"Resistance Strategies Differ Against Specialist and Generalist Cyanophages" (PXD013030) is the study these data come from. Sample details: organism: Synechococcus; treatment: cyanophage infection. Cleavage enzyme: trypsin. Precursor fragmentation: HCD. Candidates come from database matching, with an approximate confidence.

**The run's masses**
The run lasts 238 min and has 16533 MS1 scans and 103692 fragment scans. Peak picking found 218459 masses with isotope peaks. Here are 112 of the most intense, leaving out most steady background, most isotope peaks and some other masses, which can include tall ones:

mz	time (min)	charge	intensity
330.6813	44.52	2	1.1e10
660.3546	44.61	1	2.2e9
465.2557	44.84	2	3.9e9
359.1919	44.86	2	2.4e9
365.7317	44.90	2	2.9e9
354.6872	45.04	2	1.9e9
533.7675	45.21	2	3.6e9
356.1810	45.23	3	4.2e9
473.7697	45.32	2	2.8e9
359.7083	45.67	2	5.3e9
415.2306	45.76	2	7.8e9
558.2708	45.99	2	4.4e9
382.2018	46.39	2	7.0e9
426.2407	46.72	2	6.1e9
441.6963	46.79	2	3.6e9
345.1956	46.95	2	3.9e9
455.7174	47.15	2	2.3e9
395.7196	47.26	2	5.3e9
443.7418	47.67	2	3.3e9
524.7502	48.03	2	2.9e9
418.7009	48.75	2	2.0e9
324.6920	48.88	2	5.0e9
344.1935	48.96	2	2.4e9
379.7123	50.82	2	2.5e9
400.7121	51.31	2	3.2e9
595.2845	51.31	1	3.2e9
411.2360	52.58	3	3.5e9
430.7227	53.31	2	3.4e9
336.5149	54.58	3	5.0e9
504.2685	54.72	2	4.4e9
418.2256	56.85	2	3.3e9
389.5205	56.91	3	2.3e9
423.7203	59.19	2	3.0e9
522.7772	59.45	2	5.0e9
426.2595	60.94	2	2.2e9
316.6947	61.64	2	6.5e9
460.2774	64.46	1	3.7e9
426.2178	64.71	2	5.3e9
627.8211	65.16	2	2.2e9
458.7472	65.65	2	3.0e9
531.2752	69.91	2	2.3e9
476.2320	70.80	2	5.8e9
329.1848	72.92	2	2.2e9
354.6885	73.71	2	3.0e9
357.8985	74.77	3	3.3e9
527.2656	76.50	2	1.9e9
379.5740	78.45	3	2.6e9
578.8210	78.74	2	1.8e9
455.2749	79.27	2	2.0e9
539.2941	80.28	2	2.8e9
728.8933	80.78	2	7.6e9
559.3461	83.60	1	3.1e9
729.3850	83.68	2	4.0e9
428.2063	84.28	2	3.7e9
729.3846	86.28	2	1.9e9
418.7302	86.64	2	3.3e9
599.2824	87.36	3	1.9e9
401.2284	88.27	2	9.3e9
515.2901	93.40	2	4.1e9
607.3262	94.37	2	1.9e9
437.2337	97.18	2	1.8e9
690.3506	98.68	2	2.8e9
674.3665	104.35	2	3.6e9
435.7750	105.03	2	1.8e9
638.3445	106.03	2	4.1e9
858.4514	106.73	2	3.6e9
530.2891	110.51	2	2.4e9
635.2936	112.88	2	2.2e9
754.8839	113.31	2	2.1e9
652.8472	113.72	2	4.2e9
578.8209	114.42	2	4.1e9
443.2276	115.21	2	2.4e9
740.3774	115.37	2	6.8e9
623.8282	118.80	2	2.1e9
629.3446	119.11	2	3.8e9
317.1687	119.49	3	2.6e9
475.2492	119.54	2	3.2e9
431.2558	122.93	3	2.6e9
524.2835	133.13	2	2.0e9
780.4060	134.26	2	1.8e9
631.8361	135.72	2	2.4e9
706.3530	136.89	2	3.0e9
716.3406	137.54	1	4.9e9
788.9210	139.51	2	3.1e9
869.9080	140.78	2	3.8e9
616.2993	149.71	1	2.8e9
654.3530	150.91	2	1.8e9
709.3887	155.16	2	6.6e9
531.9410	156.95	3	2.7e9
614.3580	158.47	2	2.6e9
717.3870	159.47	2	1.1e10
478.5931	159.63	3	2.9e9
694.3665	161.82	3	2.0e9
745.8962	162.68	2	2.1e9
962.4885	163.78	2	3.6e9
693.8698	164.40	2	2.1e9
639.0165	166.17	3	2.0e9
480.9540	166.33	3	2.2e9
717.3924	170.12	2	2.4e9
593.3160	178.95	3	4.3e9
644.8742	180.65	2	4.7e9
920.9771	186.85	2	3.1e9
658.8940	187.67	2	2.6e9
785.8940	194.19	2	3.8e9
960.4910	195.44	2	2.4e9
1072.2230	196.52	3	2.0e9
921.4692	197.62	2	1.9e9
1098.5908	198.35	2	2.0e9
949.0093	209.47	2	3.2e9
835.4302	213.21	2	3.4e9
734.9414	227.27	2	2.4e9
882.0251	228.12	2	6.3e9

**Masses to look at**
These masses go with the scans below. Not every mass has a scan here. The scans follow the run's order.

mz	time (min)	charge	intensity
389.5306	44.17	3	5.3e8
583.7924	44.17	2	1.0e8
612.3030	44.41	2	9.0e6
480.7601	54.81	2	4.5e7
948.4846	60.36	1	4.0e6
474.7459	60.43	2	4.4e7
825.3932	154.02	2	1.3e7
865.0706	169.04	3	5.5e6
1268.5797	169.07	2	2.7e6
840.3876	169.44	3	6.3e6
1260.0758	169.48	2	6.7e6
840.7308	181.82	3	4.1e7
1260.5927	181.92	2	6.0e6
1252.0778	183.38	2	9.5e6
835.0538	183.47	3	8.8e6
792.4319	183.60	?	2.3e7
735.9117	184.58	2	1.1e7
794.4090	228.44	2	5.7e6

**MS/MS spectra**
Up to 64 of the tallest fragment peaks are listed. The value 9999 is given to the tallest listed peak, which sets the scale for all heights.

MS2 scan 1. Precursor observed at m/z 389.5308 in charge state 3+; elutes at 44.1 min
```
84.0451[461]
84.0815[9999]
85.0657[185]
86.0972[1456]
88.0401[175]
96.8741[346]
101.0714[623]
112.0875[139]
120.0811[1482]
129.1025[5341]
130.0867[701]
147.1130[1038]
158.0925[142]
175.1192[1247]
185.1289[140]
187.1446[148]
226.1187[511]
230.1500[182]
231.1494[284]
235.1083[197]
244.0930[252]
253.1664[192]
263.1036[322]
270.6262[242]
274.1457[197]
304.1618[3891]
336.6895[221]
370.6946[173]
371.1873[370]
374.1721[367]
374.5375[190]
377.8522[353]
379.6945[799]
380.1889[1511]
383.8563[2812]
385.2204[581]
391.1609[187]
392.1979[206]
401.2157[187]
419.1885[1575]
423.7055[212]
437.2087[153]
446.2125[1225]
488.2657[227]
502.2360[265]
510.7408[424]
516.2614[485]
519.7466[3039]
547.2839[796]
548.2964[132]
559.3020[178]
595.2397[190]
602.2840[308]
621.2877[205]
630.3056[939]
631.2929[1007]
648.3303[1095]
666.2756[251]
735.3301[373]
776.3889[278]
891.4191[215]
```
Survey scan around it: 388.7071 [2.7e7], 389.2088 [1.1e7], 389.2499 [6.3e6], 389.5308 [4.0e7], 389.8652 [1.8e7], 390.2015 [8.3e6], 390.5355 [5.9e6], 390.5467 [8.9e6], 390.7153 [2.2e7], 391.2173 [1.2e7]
Potential peptides:
* KFDQTKDER (99%)
What each peak is: imm(E-H2O) at 84.0451, imm(K-NH3) at 84.0815, imm(D) at 88.0401, imm(Q) at 101.0714, imm(R-NH3) at 112.0875, imm(F) at 120.0811, y1-NH3 at 158.0925, y1 at 175.1192, internal TK at 230.1500, internal FD-CO at 235.1083, internal DQ at 244.0930, internal FD at 263.1036, y4++ at 274.1457, y2 at 304.1618, b3-NH3 at 374.1721, y6-H2O++ at 379.6945, y6-NH3++ at 380.1889, parent-NH3+++ at 383.8563, internal FDQ at 391.1609, y3 at 419.1885, b7-NH3++ at 423.7055, y7-H2O++ at 437.2087, y7++ at 446.2125, y8-H2O++ at 510.7408, y8++ at 519.7466, y4 at 547.2839, y5 at 648.3303, y6 at 776.3889, y7 at 891.4191

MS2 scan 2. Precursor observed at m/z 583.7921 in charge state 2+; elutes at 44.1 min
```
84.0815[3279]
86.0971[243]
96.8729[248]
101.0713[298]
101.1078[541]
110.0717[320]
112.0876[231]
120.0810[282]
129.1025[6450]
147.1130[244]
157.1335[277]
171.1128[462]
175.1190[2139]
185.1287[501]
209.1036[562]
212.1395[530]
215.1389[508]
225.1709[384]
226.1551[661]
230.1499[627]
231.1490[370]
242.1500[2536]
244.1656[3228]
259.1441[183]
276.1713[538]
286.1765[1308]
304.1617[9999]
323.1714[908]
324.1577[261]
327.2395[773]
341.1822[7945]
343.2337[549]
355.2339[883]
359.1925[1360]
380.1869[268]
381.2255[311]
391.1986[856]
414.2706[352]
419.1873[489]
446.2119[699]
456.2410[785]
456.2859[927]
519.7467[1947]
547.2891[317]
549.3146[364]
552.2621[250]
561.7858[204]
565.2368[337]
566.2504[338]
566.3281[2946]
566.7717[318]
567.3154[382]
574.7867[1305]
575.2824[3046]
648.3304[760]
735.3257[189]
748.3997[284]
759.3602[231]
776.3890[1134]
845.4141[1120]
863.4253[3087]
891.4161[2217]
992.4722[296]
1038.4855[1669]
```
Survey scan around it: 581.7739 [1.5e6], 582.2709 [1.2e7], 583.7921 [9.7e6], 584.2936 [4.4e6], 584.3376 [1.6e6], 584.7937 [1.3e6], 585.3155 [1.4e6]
The same neutral mass as scan 1, at another charge and at about the same time. The peaks in common include scan 1's y2, y3, y4, y5, y6, y7, y7++ and y8++.
Potential peptides:
* KFDQTKDER (99%)
What each peak is: imm(K-NH3) at 84.0815, imm(Q) at 101.0713, a1 at 101.1078, imm(R-NH3) at 112.0876, imm(F) at 120.0810, y1 at 175.1190, internal TK-H2O at 212.1395, internal TK at 230.1499, b2-NH3 at 259.1441, b2 at 276.1713, y2 at 304.1617, y6-NH3++ at 380.1869, b3 at 391.1986, y3 at 419.1873, y7++ at 446.2119, y8++ at 519.7467, y4 at 547.2891, parent-H2O++ at 574.7867, parent-NH3++ at 575.2824, y5 at 648.3304, b6 at 748.3997, y6-NH3 at 759.3602, y6 at 776.3890, b7-H2O at 845.4141, b7 at 863.4253, y7 at 891.4161, b8 at 992.4722, y8 at 1038.4855

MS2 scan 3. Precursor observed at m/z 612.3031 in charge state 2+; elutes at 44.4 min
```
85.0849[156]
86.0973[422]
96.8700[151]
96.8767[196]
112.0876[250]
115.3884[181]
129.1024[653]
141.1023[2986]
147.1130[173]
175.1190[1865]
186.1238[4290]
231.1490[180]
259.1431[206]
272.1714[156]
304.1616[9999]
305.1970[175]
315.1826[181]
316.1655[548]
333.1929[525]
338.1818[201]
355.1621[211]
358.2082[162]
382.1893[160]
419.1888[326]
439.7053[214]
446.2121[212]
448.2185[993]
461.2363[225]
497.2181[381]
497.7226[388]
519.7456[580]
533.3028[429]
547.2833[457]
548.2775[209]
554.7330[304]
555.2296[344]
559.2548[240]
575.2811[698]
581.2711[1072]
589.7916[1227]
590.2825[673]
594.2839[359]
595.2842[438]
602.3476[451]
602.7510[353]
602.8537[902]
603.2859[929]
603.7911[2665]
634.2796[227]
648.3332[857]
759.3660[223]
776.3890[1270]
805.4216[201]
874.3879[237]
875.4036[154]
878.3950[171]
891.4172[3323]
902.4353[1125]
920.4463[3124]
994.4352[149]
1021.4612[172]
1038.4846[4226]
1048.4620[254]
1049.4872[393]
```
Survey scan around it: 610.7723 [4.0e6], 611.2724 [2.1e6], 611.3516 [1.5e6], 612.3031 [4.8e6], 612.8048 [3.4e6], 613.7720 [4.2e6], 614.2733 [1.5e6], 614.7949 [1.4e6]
Relative to scan 1, this peptide measures about 57.02 Da heavier. The peaks in common include scan 1's y2, y3, y4, y5, y6, y7, y7++ and y8++.
Potential peptides:
* K[Carbamidomethyl]FDQTKDER (50%)
* [Carbamidomethyl]-KFDQTKDER (40%)
Localization is not certain.
What each peak is, taking the likeliest candidate: imm(R-NH3) at 112.0876, y1 at 175.1190, y2 at 304.1616, a2 at 305.1970, b2-H2O at 315.1826, b2-NH3 at 316.1655, b2 at 333.1929, internal QTK at 358.2082, y3 at 419.1888, y7++ at 446.2121, b3 at 448.2185, y8++ at 519.7456, y4 at 547.2833, b4-NH3 at 559.2548, parent-NH3++ at 603.7911, y5 at 648.3332, y6-NH3 at 759.3660, y6 at 776.3890, b6 at 805.4216, y7-NH3 at 874.3879, y7 at 891.4172, b7-H2O at 902.4353, b7 at 920.4463, y8-NH3 at 1021.4612, y8 at 1038.4846, b8 at 1049.4872

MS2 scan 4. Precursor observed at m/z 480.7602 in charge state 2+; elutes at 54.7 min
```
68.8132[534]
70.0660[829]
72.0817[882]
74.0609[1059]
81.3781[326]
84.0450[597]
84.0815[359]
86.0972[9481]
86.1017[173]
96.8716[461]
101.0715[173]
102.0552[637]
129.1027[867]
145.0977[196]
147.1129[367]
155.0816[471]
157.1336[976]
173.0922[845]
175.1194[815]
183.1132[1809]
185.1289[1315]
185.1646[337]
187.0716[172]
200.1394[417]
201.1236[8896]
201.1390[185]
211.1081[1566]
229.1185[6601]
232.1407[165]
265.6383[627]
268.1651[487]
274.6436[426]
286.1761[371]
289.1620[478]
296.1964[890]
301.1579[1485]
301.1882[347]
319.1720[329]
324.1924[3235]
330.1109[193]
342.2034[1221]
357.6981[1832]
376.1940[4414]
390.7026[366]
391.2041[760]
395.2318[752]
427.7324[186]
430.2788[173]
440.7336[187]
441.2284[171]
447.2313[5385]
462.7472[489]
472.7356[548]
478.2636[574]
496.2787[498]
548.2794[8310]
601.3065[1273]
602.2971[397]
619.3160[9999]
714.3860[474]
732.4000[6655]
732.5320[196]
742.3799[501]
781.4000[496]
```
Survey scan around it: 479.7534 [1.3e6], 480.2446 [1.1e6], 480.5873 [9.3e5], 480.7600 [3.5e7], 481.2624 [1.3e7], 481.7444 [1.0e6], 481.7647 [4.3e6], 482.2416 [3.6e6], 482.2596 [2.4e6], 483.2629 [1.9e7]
Potential peptides:
* EVIATAGSGR (99%)
What each peak is: imm(V) at 72.0817, imm(T) at 74.0609, imm(E-H2O) at 84.0450, imm(L/I) at 86.0972, a1 at 102.0552, internal AT-CO at 145.0977, internal AT-H2O at 155.0816, internal IA-CO at 157.1336, internal AT at 173.0922, y1 at 175.1194, internal IA at 185.1289, a2 at 201.1236, b2-H2O at 211.1081, b2 at 229.1185, y2 at 232.1407, y6-H2O++ at 265.6383, internal IAT-H2O at 268.1651, y6++ at 274.6436, internal IAT at 286.1761, y3 at 319.1720, b3-H2O at 324.1924, b3 at 342.2034, y8-H2O++ at 357.6981, y4 at 376.1940, b4-H2O at 395.2318, y5 at 447.2313, b5-H2O at 496.2787, y6 at 548.2794, y7-H2O at 601.3065, y7 at 619.3160, y8-H2O at 714.3860, y8 at 732.4000

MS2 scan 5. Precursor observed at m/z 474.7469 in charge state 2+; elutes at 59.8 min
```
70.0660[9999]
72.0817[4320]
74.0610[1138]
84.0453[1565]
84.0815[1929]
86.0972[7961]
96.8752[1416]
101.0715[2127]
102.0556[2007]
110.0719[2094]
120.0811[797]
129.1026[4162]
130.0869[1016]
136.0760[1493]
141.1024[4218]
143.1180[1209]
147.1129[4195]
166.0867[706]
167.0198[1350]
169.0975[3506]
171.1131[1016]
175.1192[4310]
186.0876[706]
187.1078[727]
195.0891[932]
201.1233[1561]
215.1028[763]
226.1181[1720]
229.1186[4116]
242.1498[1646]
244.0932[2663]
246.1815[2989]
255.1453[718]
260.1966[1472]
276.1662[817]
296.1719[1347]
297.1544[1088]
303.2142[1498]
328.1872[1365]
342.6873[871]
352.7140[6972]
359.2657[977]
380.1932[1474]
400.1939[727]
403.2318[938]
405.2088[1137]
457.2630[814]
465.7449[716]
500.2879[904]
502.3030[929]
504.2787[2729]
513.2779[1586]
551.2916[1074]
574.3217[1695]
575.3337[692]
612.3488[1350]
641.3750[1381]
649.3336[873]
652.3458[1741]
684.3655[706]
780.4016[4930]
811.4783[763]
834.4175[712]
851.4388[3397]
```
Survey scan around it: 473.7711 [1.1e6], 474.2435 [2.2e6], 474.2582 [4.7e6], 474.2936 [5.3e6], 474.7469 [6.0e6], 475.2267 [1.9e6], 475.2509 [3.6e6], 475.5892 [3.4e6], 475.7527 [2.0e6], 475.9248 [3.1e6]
Potential peptides:
* PAGATGYGVR (99%)
What each peak is: imm(P) at 70.0660, imm(V) at 72.0817, imm(T) at 74.0610, imm(Y) at 136.0760, a2 at 141.1024, b2 at 169.0975, y1 at 175.1192, b3 at 226.1181, b4 at 297.1544, b5-H2O at 380.1932, parent-H2O++ at 465.7449, y5 at 551.2916, y6 at 652.3458, y8 at 780.4016, y9-NH3 at 834.4175, y9 at 851.4388

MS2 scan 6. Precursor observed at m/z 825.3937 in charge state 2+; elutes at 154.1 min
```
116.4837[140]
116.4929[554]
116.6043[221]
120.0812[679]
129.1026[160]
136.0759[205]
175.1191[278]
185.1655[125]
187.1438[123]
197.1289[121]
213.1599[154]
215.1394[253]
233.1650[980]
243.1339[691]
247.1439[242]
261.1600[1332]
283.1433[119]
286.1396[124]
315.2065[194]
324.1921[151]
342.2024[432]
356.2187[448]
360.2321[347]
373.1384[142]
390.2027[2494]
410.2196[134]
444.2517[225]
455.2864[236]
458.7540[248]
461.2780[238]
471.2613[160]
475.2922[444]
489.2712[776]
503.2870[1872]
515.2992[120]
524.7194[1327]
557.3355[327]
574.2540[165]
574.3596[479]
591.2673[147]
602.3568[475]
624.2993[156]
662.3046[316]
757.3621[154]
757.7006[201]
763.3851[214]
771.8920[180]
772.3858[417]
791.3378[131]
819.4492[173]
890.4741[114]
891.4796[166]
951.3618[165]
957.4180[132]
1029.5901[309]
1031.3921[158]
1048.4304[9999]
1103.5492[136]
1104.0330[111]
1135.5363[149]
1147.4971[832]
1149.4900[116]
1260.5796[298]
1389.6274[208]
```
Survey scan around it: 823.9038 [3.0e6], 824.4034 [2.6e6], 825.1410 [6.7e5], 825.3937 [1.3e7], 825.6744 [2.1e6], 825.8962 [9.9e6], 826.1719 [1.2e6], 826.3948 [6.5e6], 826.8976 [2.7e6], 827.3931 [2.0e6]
Potential peptides:
* FLELVPC[Carbamidomethyl]EAC[Carbamidomethyl]AGQR (99%)
What each peak is: imm(F) at 120.0812, y1 at 175.1191, internal LV-CO at 185.1655, internal VP at 197.1289, internal LV at 213.1599, internal LE-CO at 215.1394, a2 at 233.1650, internal LE at 243.1339, b2 at 261.1600, internal ELV-H2O at 324.1921, internal ELV at 342.2024, internal LEL at 356.2187, b3 at 390.2027, internal LELV at 455.2864, a4 at 475.2922, b4 at 503.2870, y9++ at 524.7194, y10++ at 574.2540, a5 at 574.3596, y5 at 591.2673, b5 at 602.3568, y6 at 662.3046, y9 at 1048.4304, y10 at 1147.4971, y11 at 1260.5796, y12 at 1389.6274

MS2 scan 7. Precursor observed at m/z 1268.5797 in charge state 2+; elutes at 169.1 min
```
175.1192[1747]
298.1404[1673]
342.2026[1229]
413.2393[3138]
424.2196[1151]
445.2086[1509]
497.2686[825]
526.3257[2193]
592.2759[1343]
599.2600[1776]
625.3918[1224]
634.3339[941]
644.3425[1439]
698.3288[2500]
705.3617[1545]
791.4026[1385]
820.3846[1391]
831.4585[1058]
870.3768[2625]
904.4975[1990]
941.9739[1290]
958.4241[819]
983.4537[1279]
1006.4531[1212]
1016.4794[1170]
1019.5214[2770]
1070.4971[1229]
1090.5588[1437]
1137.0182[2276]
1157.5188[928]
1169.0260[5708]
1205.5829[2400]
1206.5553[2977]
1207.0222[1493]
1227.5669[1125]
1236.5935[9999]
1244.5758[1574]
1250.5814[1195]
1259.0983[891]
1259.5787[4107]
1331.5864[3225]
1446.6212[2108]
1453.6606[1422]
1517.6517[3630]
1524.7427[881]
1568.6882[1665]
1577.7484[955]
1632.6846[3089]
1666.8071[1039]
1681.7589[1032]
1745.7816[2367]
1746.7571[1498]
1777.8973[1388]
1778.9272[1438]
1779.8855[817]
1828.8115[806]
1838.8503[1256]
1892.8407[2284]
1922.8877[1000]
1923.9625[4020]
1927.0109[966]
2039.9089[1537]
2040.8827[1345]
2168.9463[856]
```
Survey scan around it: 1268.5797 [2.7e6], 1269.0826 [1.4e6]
Potential peptides:
* AKPAEFFLDADSSSSLGDVNYM[Oxidation]R (90%)
What each peak is: y1 at 175.1192, internal PAE at 298.1404, internal PAEF at 445.2086, b5 at 497.2686, internal PAEFF at 592.2759, y4 at 599.2600, y5-CH4SO at 634.3339, b6 at 644.3425, y5 at 698.3288, internal PAEFFL at 705.3617, b7 at 791.4026, y7 at 870.3768, b8 at 904.4975, y8 at 983.4537, b9 at 1019.5214, y9 at 1070.4971, b10 at 1090.5588, y21-CH4SO++ at 1137.0182, y10 at 1157.5188, y21++ at 1169.0260, b11 at 1205.5829, parent-CH4SO++ at 1236.5935, y11 at 1244.5758, parent-H2O++ at 1259.5787, y12 at 1331.5864, y13 at 1446.6212, y14-CH4SO at 1453.6606, y14 at 1517.6517, y15-CH4SO at 1568.6882, y15 at 1632.6846, b16 at 1666.8071, y16-CH4SO at 1681.7589, y16 at 1745.7816, b18 at 1838.8503, y17 at 1892.8407, y18 at 2039.9089, y19 at 2168.9463

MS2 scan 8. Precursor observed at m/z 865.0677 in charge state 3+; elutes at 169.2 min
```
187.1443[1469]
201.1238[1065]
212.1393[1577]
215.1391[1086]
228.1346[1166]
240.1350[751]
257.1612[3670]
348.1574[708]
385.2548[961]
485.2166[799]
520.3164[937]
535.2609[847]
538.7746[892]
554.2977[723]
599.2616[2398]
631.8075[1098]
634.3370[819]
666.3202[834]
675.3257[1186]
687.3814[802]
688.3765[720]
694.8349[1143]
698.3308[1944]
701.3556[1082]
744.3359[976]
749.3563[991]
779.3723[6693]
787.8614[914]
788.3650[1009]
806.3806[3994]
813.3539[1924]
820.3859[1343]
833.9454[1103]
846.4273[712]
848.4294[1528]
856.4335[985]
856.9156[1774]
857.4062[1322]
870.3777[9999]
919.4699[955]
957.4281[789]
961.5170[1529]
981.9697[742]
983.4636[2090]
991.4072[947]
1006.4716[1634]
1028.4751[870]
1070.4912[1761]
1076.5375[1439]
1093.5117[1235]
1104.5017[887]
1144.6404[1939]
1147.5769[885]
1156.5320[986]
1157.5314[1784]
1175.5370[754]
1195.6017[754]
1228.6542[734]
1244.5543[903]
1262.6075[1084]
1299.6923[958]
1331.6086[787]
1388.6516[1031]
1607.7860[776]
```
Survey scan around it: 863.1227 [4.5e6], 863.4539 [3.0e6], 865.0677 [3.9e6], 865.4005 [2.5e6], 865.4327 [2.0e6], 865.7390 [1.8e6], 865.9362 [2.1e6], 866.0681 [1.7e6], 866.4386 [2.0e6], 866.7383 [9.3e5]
Potential peptides:
* [Carbamidomethyl]-AKPAEFFLDADSSSSLGDVNYM[Oxidation]R (35%)
* AK[Carbamidomethyl]PAEFFLDADSSSSLGDVNYM[Oxidation]R (35%)
Localization is not certain.
What each peak is, taking the likeliest candidate: internal SL at 201.1238, b2-NH3 at 240.1350, b2 at 257.1612, internal AEF at 348.1574, y3 at 485.2166, y4-CH4SO at 535.2609, b9++ at 538.7746, b5 at 554.2977, y4 at 599.2616, b11++ at 631.8075, b12-H2O++ at 666.3202, b12++ at 675.3257, y5 at 698.3308, b6 at 701.3556, y6-CH4SO at 749.3563, y7-CH4SO at 806.3806, y6 at 813.3539, b7 at 848.4294, y7 at 870.3777, y8-CH4SO at 919.4699, b8 at 961.5170, y8 at 983.4636, y9 at 1070.4912, b9 at 1076.5375, b10 at 1147.5769, y10 at 1157.5314, y11 at 1244.5543, b11 at 1262.6075, y12 at 1331.6086

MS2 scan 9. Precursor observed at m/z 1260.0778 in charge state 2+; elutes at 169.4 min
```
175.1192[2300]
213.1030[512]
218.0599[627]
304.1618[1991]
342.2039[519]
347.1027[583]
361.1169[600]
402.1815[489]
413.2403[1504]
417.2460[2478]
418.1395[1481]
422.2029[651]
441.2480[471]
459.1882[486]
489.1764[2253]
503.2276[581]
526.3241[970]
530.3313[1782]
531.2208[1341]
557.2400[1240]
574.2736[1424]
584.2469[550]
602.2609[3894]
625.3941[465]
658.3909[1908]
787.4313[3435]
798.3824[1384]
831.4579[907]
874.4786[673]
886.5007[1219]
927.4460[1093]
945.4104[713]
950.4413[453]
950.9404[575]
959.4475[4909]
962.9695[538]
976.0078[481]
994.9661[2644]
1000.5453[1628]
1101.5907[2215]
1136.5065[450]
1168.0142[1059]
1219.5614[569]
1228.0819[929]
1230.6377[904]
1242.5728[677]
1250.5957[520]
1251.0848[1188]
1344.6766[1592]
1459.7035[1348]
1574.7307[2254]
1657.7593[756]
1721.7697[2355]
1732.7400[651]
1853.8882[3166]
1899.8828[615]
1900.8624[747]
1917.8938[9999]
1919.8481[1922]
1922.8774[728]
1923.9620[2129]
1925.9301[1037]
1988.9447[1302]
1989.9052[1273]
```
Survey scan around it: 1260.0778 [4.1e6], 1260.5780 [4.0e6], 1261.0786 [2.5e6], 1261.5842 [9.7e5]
Potential peptides:
* LAGC[Carbamidomethyl]EAPVM[Oxidation]DDNETNVEQLLER (99%)
What each peak is: y1 at 175.1192, internal GC[Carbamidomethyl] at 218.0599, y2 at 304.1618, internal GC[Carbamidomethyl]E at 347.1027, internal C[Carbamidomethyl]EA at 361.1169, b4 at 402.1815, y3 at 417.2460, internal AGC[Carbamidomethyl]E at 418.1395, internal PVM[Oxidation]D at 459.1882, a5 at 503.2276, y4 at 530.3313, b5 at 531.2208, b6-H2O at 584.2469, b6 at 602.2609, y5 at 658.3909, y6 at 787.4313, b8 at 798.3824, y7 at 886.5007, y16-CH4SO++ at 927.4460, b9 at 945.4104, y16-H2O++ at 950.4413, y16-NH3++ at 950.9404, y16++ at 959.4475, y17-CH4SO++ at 962.9695, y17++ at 994.9661, y8 at 1000.5453, y9 at 1101.5907, y20++ at 1168.0142, parent-CH4SO++ at 1228.0819, y10 at 1230.6377, y11 at 1344.6766, y12 at 1459.7035, y13 at 1574.7307, y14-CH4SO at 1657.7593, y14 at 1721.7697, y16-CH4SO at 1853.8882, y16-H2O at 1899.8828, y16-NH3 at 1900.8624, y16 at 1917.8938

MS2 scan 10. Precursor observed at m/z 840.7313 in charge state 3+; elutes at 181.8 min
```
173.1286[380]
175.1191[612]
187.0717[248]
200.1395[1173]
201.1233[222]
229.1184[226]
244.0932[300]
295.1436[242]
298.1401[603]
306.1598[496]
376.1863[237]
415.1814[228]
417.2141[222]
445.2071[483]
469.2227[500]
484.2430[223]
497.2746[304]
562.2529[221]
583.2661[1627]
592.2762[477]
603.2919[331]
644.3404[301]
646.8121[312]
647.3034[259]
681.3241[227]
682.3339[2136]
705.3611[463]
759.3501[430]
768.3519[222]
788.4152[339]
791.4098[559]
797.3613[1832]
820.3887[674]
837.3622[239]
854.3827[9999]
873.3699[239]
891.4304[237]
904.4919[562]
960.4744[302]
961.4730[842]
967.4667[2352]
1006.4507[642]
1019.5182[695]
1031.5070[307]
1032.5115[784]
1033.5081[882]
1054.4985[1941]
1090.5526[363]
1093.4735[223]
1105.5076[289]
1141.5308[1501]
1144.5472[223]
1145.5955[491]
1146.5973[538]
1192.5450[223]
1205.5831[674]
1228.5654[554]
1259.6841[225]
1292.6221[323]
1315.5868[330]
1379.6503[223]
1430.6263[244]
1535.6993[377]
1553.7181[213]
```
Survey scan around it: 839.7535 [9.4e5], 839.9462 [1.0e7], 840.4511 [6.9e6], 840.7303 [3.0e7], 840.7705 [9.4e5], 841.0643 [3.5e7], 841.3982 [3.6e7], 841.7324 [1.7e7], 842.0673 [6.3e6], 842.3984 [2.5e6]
Against scan 7, the neutral mass is about 15.97 Da lighter. The peaks in common include scan 7's b5, b6, b7, b8, b9, b10, b11 and y1. Shifted by that mass: scan 7's y8 to 967.4667, y10 to 1141.5308, y12 to 1315.5868, y13 to 1430.6263.
Potential peptides:
* AKPAEFFLDADSSSSLGDVNYMR (99%)
What each peak is: internal SL-CO at 173.1286, y1 at 175.1191, internal DA at 187.0717, b2 at 200.1395, internal SL at 201.1233, internal LD at 229.1184, internal FF at 295.1436, internal PAE at 298.1401, y2 at 306.1598, internal FLD at 376.1863, internal LDAD at 415.1814, internal PAEF at 445.2071, y3 at 469.2227, b5 at 497.2746, y4 at 583.2661, internal PAEFF at 592.2762, b11++ at 603.2919, b6 at 644.3404, b12++ at 646.8121, b13-H2O++ at 681.3241, y5 at 682.3339, internal PAEFFL at 705.3611, b15-H2O++ at 768.3519, b7 at 791.4098, y6 at 797.3613, y7-NH3 at 837.3622, y7 at 854.3827, b8 at 904.4919, y8 at 967.4667, b9 at 1019.5182, y9 at 1054.4985, b10 at 1090.5526, y10 at 1141.5308, b11 at 1205.5831, y11 at 1228.5654, b12 at 1292.6221, y12 at 1315.5868, b13 at 1379.6503, y13 at 1430.6263, b15-H2O at 1535.6993, b15 at 1553.7181

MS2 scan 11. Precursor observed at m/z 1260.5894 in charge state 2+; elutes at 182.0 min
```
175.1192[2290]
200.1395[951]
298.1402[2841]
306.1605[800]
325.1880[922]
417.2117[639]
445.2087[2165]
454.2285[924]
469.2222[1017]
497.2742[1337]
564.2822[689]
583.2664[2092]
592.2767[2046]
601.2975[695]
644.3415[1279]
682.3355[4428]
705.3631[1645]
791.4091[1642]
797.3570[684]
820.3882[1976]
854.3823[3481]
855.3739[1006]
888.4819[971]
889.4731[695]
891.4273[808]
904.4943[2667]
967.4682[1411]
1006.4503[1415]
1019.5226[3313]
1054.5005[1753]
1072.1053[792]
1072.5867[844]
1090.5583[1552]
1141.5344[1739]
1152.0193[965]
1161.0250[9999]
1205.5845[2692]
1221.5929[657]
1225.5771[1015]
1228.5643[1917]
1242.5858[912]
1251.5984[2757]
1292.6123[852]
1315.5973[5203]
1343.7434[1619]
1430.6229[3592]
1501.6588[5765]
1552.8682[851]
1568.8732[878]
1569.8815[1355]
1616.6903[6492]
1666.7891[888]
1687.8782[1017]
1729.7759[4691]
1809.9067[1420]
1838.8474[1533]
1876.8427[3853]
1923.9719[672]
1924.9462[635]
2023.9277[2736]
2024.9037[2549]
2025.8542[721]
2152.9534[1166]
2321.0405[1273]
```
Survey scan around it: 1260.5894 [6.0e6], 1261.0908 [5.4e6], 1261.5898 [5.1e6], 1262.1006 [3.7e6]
Same neutral mass as scan 10, at another charge and at about the same time. Shared peaks include scan 10's y6, y7, y8, y9, y10, y11, y12 and y13.
Potential peptides:
* AKPAEFFLDADSSSSLGDVNYMR (99%)
What each peak is: y1 at 175.1192, b2 at 200.1395, internal PAE at 298.1402, y2 at 306.1605, internal PAEF at 445.2087, y3 at 469.2222, b5 at 497.2742, y4 at 583.2664, internal PAEFF at 592.2767, b6 at 644.3415, y5 at 682.3355, internal PAEFFL at 705.3631, b7 at 791.4091, y6 at 797.3570, y7 at 854.3823, b8 at 904.4943, y8 at 967.4682, b9 at 1019.5226, y9 at 1054.5005, b10 at 1090.5583, y10 at 1141.5344, y21-H2O++ at 1152.0193, y21++ at 1161.0250, b11 at 1205.5845, y11 at 1228.5643, b12 at 1292.6123, y12 at 1315.5973, y13 at 1430.6229, y14 at 1501.6588, y15 at 1616.6903, b16 at 1666.7891, y16 at 1729.7759, b18 at 1838.8474, y17 at 1876.8427, y19 at 2152.9534, y21 at 2321.0405

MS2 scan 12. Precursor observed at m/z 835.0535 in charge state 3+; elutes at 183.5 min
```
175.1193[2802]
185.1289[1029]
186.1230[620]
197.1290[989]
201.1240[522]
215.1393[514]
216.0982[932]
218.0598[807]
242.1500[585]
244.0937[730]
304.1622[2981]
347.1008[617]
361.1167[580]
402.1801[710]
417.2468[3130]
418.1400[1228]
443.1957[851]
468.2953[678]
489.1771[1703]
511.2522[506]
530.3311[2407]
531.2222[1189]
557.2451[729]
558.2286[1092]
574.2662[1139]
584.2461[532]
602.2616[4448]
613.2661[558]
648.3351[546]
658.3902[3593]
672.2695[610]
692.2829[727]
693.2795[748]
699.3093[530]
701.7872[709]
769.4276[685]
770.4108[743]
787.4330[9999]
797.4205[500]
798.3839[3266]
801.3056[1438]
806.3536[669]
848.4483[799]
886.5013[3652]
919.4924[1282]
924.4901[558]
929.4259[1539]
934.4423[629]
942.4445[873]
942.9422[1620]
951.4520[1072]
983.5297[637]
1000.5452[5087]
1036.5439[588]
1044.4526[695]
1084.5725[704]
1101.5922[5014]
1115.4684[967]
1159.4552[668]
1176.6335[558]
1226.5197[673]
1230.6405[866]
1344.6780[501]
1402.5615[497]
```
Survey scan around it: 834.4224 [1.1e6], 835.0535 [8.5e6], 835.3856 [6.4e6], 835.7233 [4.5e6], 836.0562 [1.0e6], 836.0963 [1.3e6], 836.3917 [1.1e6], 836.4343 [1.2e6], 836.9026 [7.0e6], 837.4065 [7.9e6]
Compared with scan 9, the neutral mass is about 16.00 Da lighter. Shared peaks include scan 9's y4, y5, y6, y7, y8, y9, y10 and y11. Shifted by that mass, divided by the ion's charge: that scan's b9 to 929.4259, y16++ to 951.4520.
Potential peptides:
* LAGC[Carbamidomethyl]EAPVMDDNETNVEQLLER (99%)
What each peak is: y1 at 175.1193, b2 at 185.1289, internal PV at 197.1290, internal TN at 216.0982, internal GC[Carbamidomethyl] at 218.0598, b3 at 242.1500, internal NE at 244.0937, y2 at 304.1622, internal GC[Carbamidomethyl]E at 347.1008, internal C[Carbamidomethyl]EA at 361.1167, b4 at 402.1801, y3 at 417.2468, internal AGC[Carbamidomethyl]E at 418.1400, internal PVMD at 443.1957, y4 at 530.3311, b5 at 531.2222, a6 at 574.2662, b6-H2O at 584.2461, b6 at 602.2616, y5 at 658.3902, internal PVMDDN at 672.2695, b7 at 699.3093, y6-H2O at 769.4276, y6-NH3 at 770.4108, y6 at 787.4330, b8 at 798.3839, y7 at 886.5013, b9 at 929.4259, y16-H2O++ at 942.4445, y16-NH3++ at 942.9422, y16++ at 951.4520, y8 at 1000.5452, b10 at 1044.4526, y9-NH3 at 1084.5725, y9 at 1101.5922, y10 at 1230.6405, y11 at 1344.6780, b13 at 1402.5615

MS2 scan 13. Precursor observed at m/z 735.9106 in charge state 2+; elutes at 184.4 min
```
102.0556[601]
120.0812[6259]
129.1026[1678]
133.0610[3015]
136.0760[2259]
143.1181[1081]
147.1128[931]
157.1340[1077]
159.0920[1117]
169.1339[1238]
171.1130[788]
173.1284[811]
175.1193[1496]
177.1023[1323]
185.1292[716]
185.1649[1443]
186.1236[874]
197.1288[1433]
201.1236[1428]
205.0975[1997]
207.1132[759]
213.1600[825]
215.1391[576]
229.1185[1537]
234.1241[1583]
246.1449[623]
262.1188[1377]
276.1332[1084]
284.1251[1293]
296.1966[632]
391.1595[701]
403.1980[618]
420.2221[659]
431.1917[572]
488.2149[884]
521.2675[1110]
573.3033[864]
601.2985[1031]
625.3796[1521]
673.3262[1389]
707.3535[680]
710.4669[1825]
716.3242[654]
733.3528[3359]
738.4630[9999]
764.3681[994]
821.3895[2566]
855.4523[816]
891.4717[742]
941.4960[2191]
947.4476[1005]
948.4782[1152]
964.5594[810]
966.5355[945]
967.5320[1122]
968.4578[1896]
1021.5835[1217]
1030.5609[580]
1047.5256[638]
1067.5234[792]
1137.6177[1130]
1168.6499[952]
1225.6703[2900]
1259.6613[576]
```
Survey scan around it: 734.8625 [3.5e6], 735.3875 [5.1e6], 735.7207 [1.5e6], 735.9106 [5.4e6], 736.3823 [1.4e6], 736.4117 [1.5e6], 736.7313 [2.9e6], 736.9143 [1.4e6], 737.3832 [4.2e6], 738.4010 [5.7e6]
Potential peptides:
* RINQLLPEGFGLN (99%)
What each peak is: imm(E) at 102.0556, imm(F) at 120.0812, y1 at 133.0610, y2-NH3 at 229.1185, y2 at 246.1449, internal GFG at 262.1188, internal PEG at 284.1251, internal EGFG at 391.1595, internal PEGF at 431.1917, internal PEGFG at 488.2149, internal PEGFGL at 601.2985, b5 at 625.3796, a6 at 710.4669, y7-NH3 at 716.3242, y7 at 733.3528, b6 at 738.4630, b8 at 964.5594, b9 at 1021.5835, b10 at 1168.6499, b11 at 1225.6703

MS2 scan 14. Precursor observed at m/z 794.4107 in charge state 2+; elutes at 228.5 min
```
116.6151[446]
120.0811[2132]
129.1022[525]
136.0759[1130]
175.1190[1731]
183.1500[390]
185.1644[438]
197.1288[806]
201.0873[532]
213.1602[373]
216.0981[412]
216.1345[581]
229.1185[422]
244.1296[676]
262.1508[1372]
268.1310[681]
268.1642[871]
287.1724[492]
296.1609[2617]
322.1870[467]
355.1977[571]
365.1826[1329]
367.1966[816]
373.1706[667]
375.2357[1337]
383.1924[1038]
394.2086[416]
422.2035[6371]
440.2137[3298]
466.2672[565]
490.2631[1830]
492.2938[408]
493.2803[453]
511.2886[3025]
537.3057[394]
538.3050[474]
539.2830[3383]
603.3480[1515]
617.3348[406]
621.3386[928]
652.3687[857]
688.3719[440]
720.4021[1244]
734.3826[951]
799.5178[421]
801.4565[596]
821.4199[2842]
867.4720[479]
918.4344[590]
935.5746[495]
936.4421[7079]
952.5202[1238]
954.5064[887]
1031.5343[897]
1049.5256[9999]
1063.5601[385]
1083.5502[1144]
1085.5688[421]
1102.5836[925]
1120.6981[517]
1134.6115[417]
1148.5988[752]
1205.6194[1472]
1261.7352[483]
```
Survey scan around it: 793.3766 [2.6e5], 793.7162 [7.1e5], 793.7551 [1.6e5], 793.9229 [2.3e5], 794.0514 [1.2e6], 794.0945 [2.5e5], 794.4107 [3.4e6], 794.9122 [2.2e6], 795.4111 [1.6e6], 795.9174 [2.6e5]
Potential peptides:
* [Gln->pyro-Glu]-QLASGVIDSMLDLSR (99%)
What each peak is: y1 at 175.1190, internal VI-CO at 185.1644, a2 at 197.1288, internal VI at 213.1602, internal ASG at 216.0981, internal ID at 229.1185, internal SGV at 244.1296, y2 at 262.1508, a3 at 268.1642, b3 at 296.1609, a4 at 355.1977, b4-H2O at 365.1826, y3 at 375.2357, b4 at 383.1924, b5-H2O at 422.2035, b5 at 440.2137, y4 at 490.2631, a6 at 511.2886, b6 at 539.2830, y5 at 603.3480, b7 at 652.3687, y6 at 734.3826, y7 at 821.4199, y8-H2O at 918.4344, y8 at 936.4421, y9 at 1049.5256, y10 at 1148.5988, y11 at 1205.6194

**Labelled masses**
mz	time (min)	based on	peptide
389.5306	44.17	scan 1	KFDQTKDER
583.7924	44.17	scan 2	KFDQTKDER
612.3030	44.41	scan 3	K[Carbamidomethyl]FDQTKDER (site uncertain)
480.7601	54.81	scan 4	EVIATAGSGR
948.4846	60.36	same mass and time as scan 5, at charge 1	PAGATGYGVR
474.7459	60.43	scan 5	PAGATGYGVR
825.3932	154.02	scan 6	FLELVPC[Carbamidomethyl]EAC[Carbamidomethyl]AGQR
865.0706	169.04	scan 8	[Carbamidomethyl]-AKPAEFFLDADSSSSLGDVNYM[Oxidation]R (only a guess)
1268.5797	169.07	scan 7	AKPAEFFLDADSSSSLGDVNYM[Oxidation]R
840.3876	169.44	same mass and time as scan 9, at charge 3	LAGC[Carbamidomethyl]EAPVM[Oxidation]DDNETNVEQLLER
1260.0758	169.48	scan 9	LAGC[Carbamidomethyl]EAPVM[Oxidation]DDNETNVEQLLER
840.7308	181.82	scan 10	AKPAEFFLDADSSSSLGDVNYMR
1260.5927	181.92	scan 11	AKPAEFFLDADSSSSLGDVNYMR
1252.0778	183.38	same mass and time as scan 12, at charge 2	LAGC[Carbamidomethyl]EAPVMDDNETNVEQLLER
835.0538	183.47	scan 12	LAGC[Carbamidomethyl]EAPVMDDNETNVEQLLER
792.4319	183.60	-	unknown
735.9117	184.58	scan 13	RINQLLPEGFGLN
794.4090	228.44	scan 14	[Gln->pyro-Glu]-QLASGVIDSMLDLSR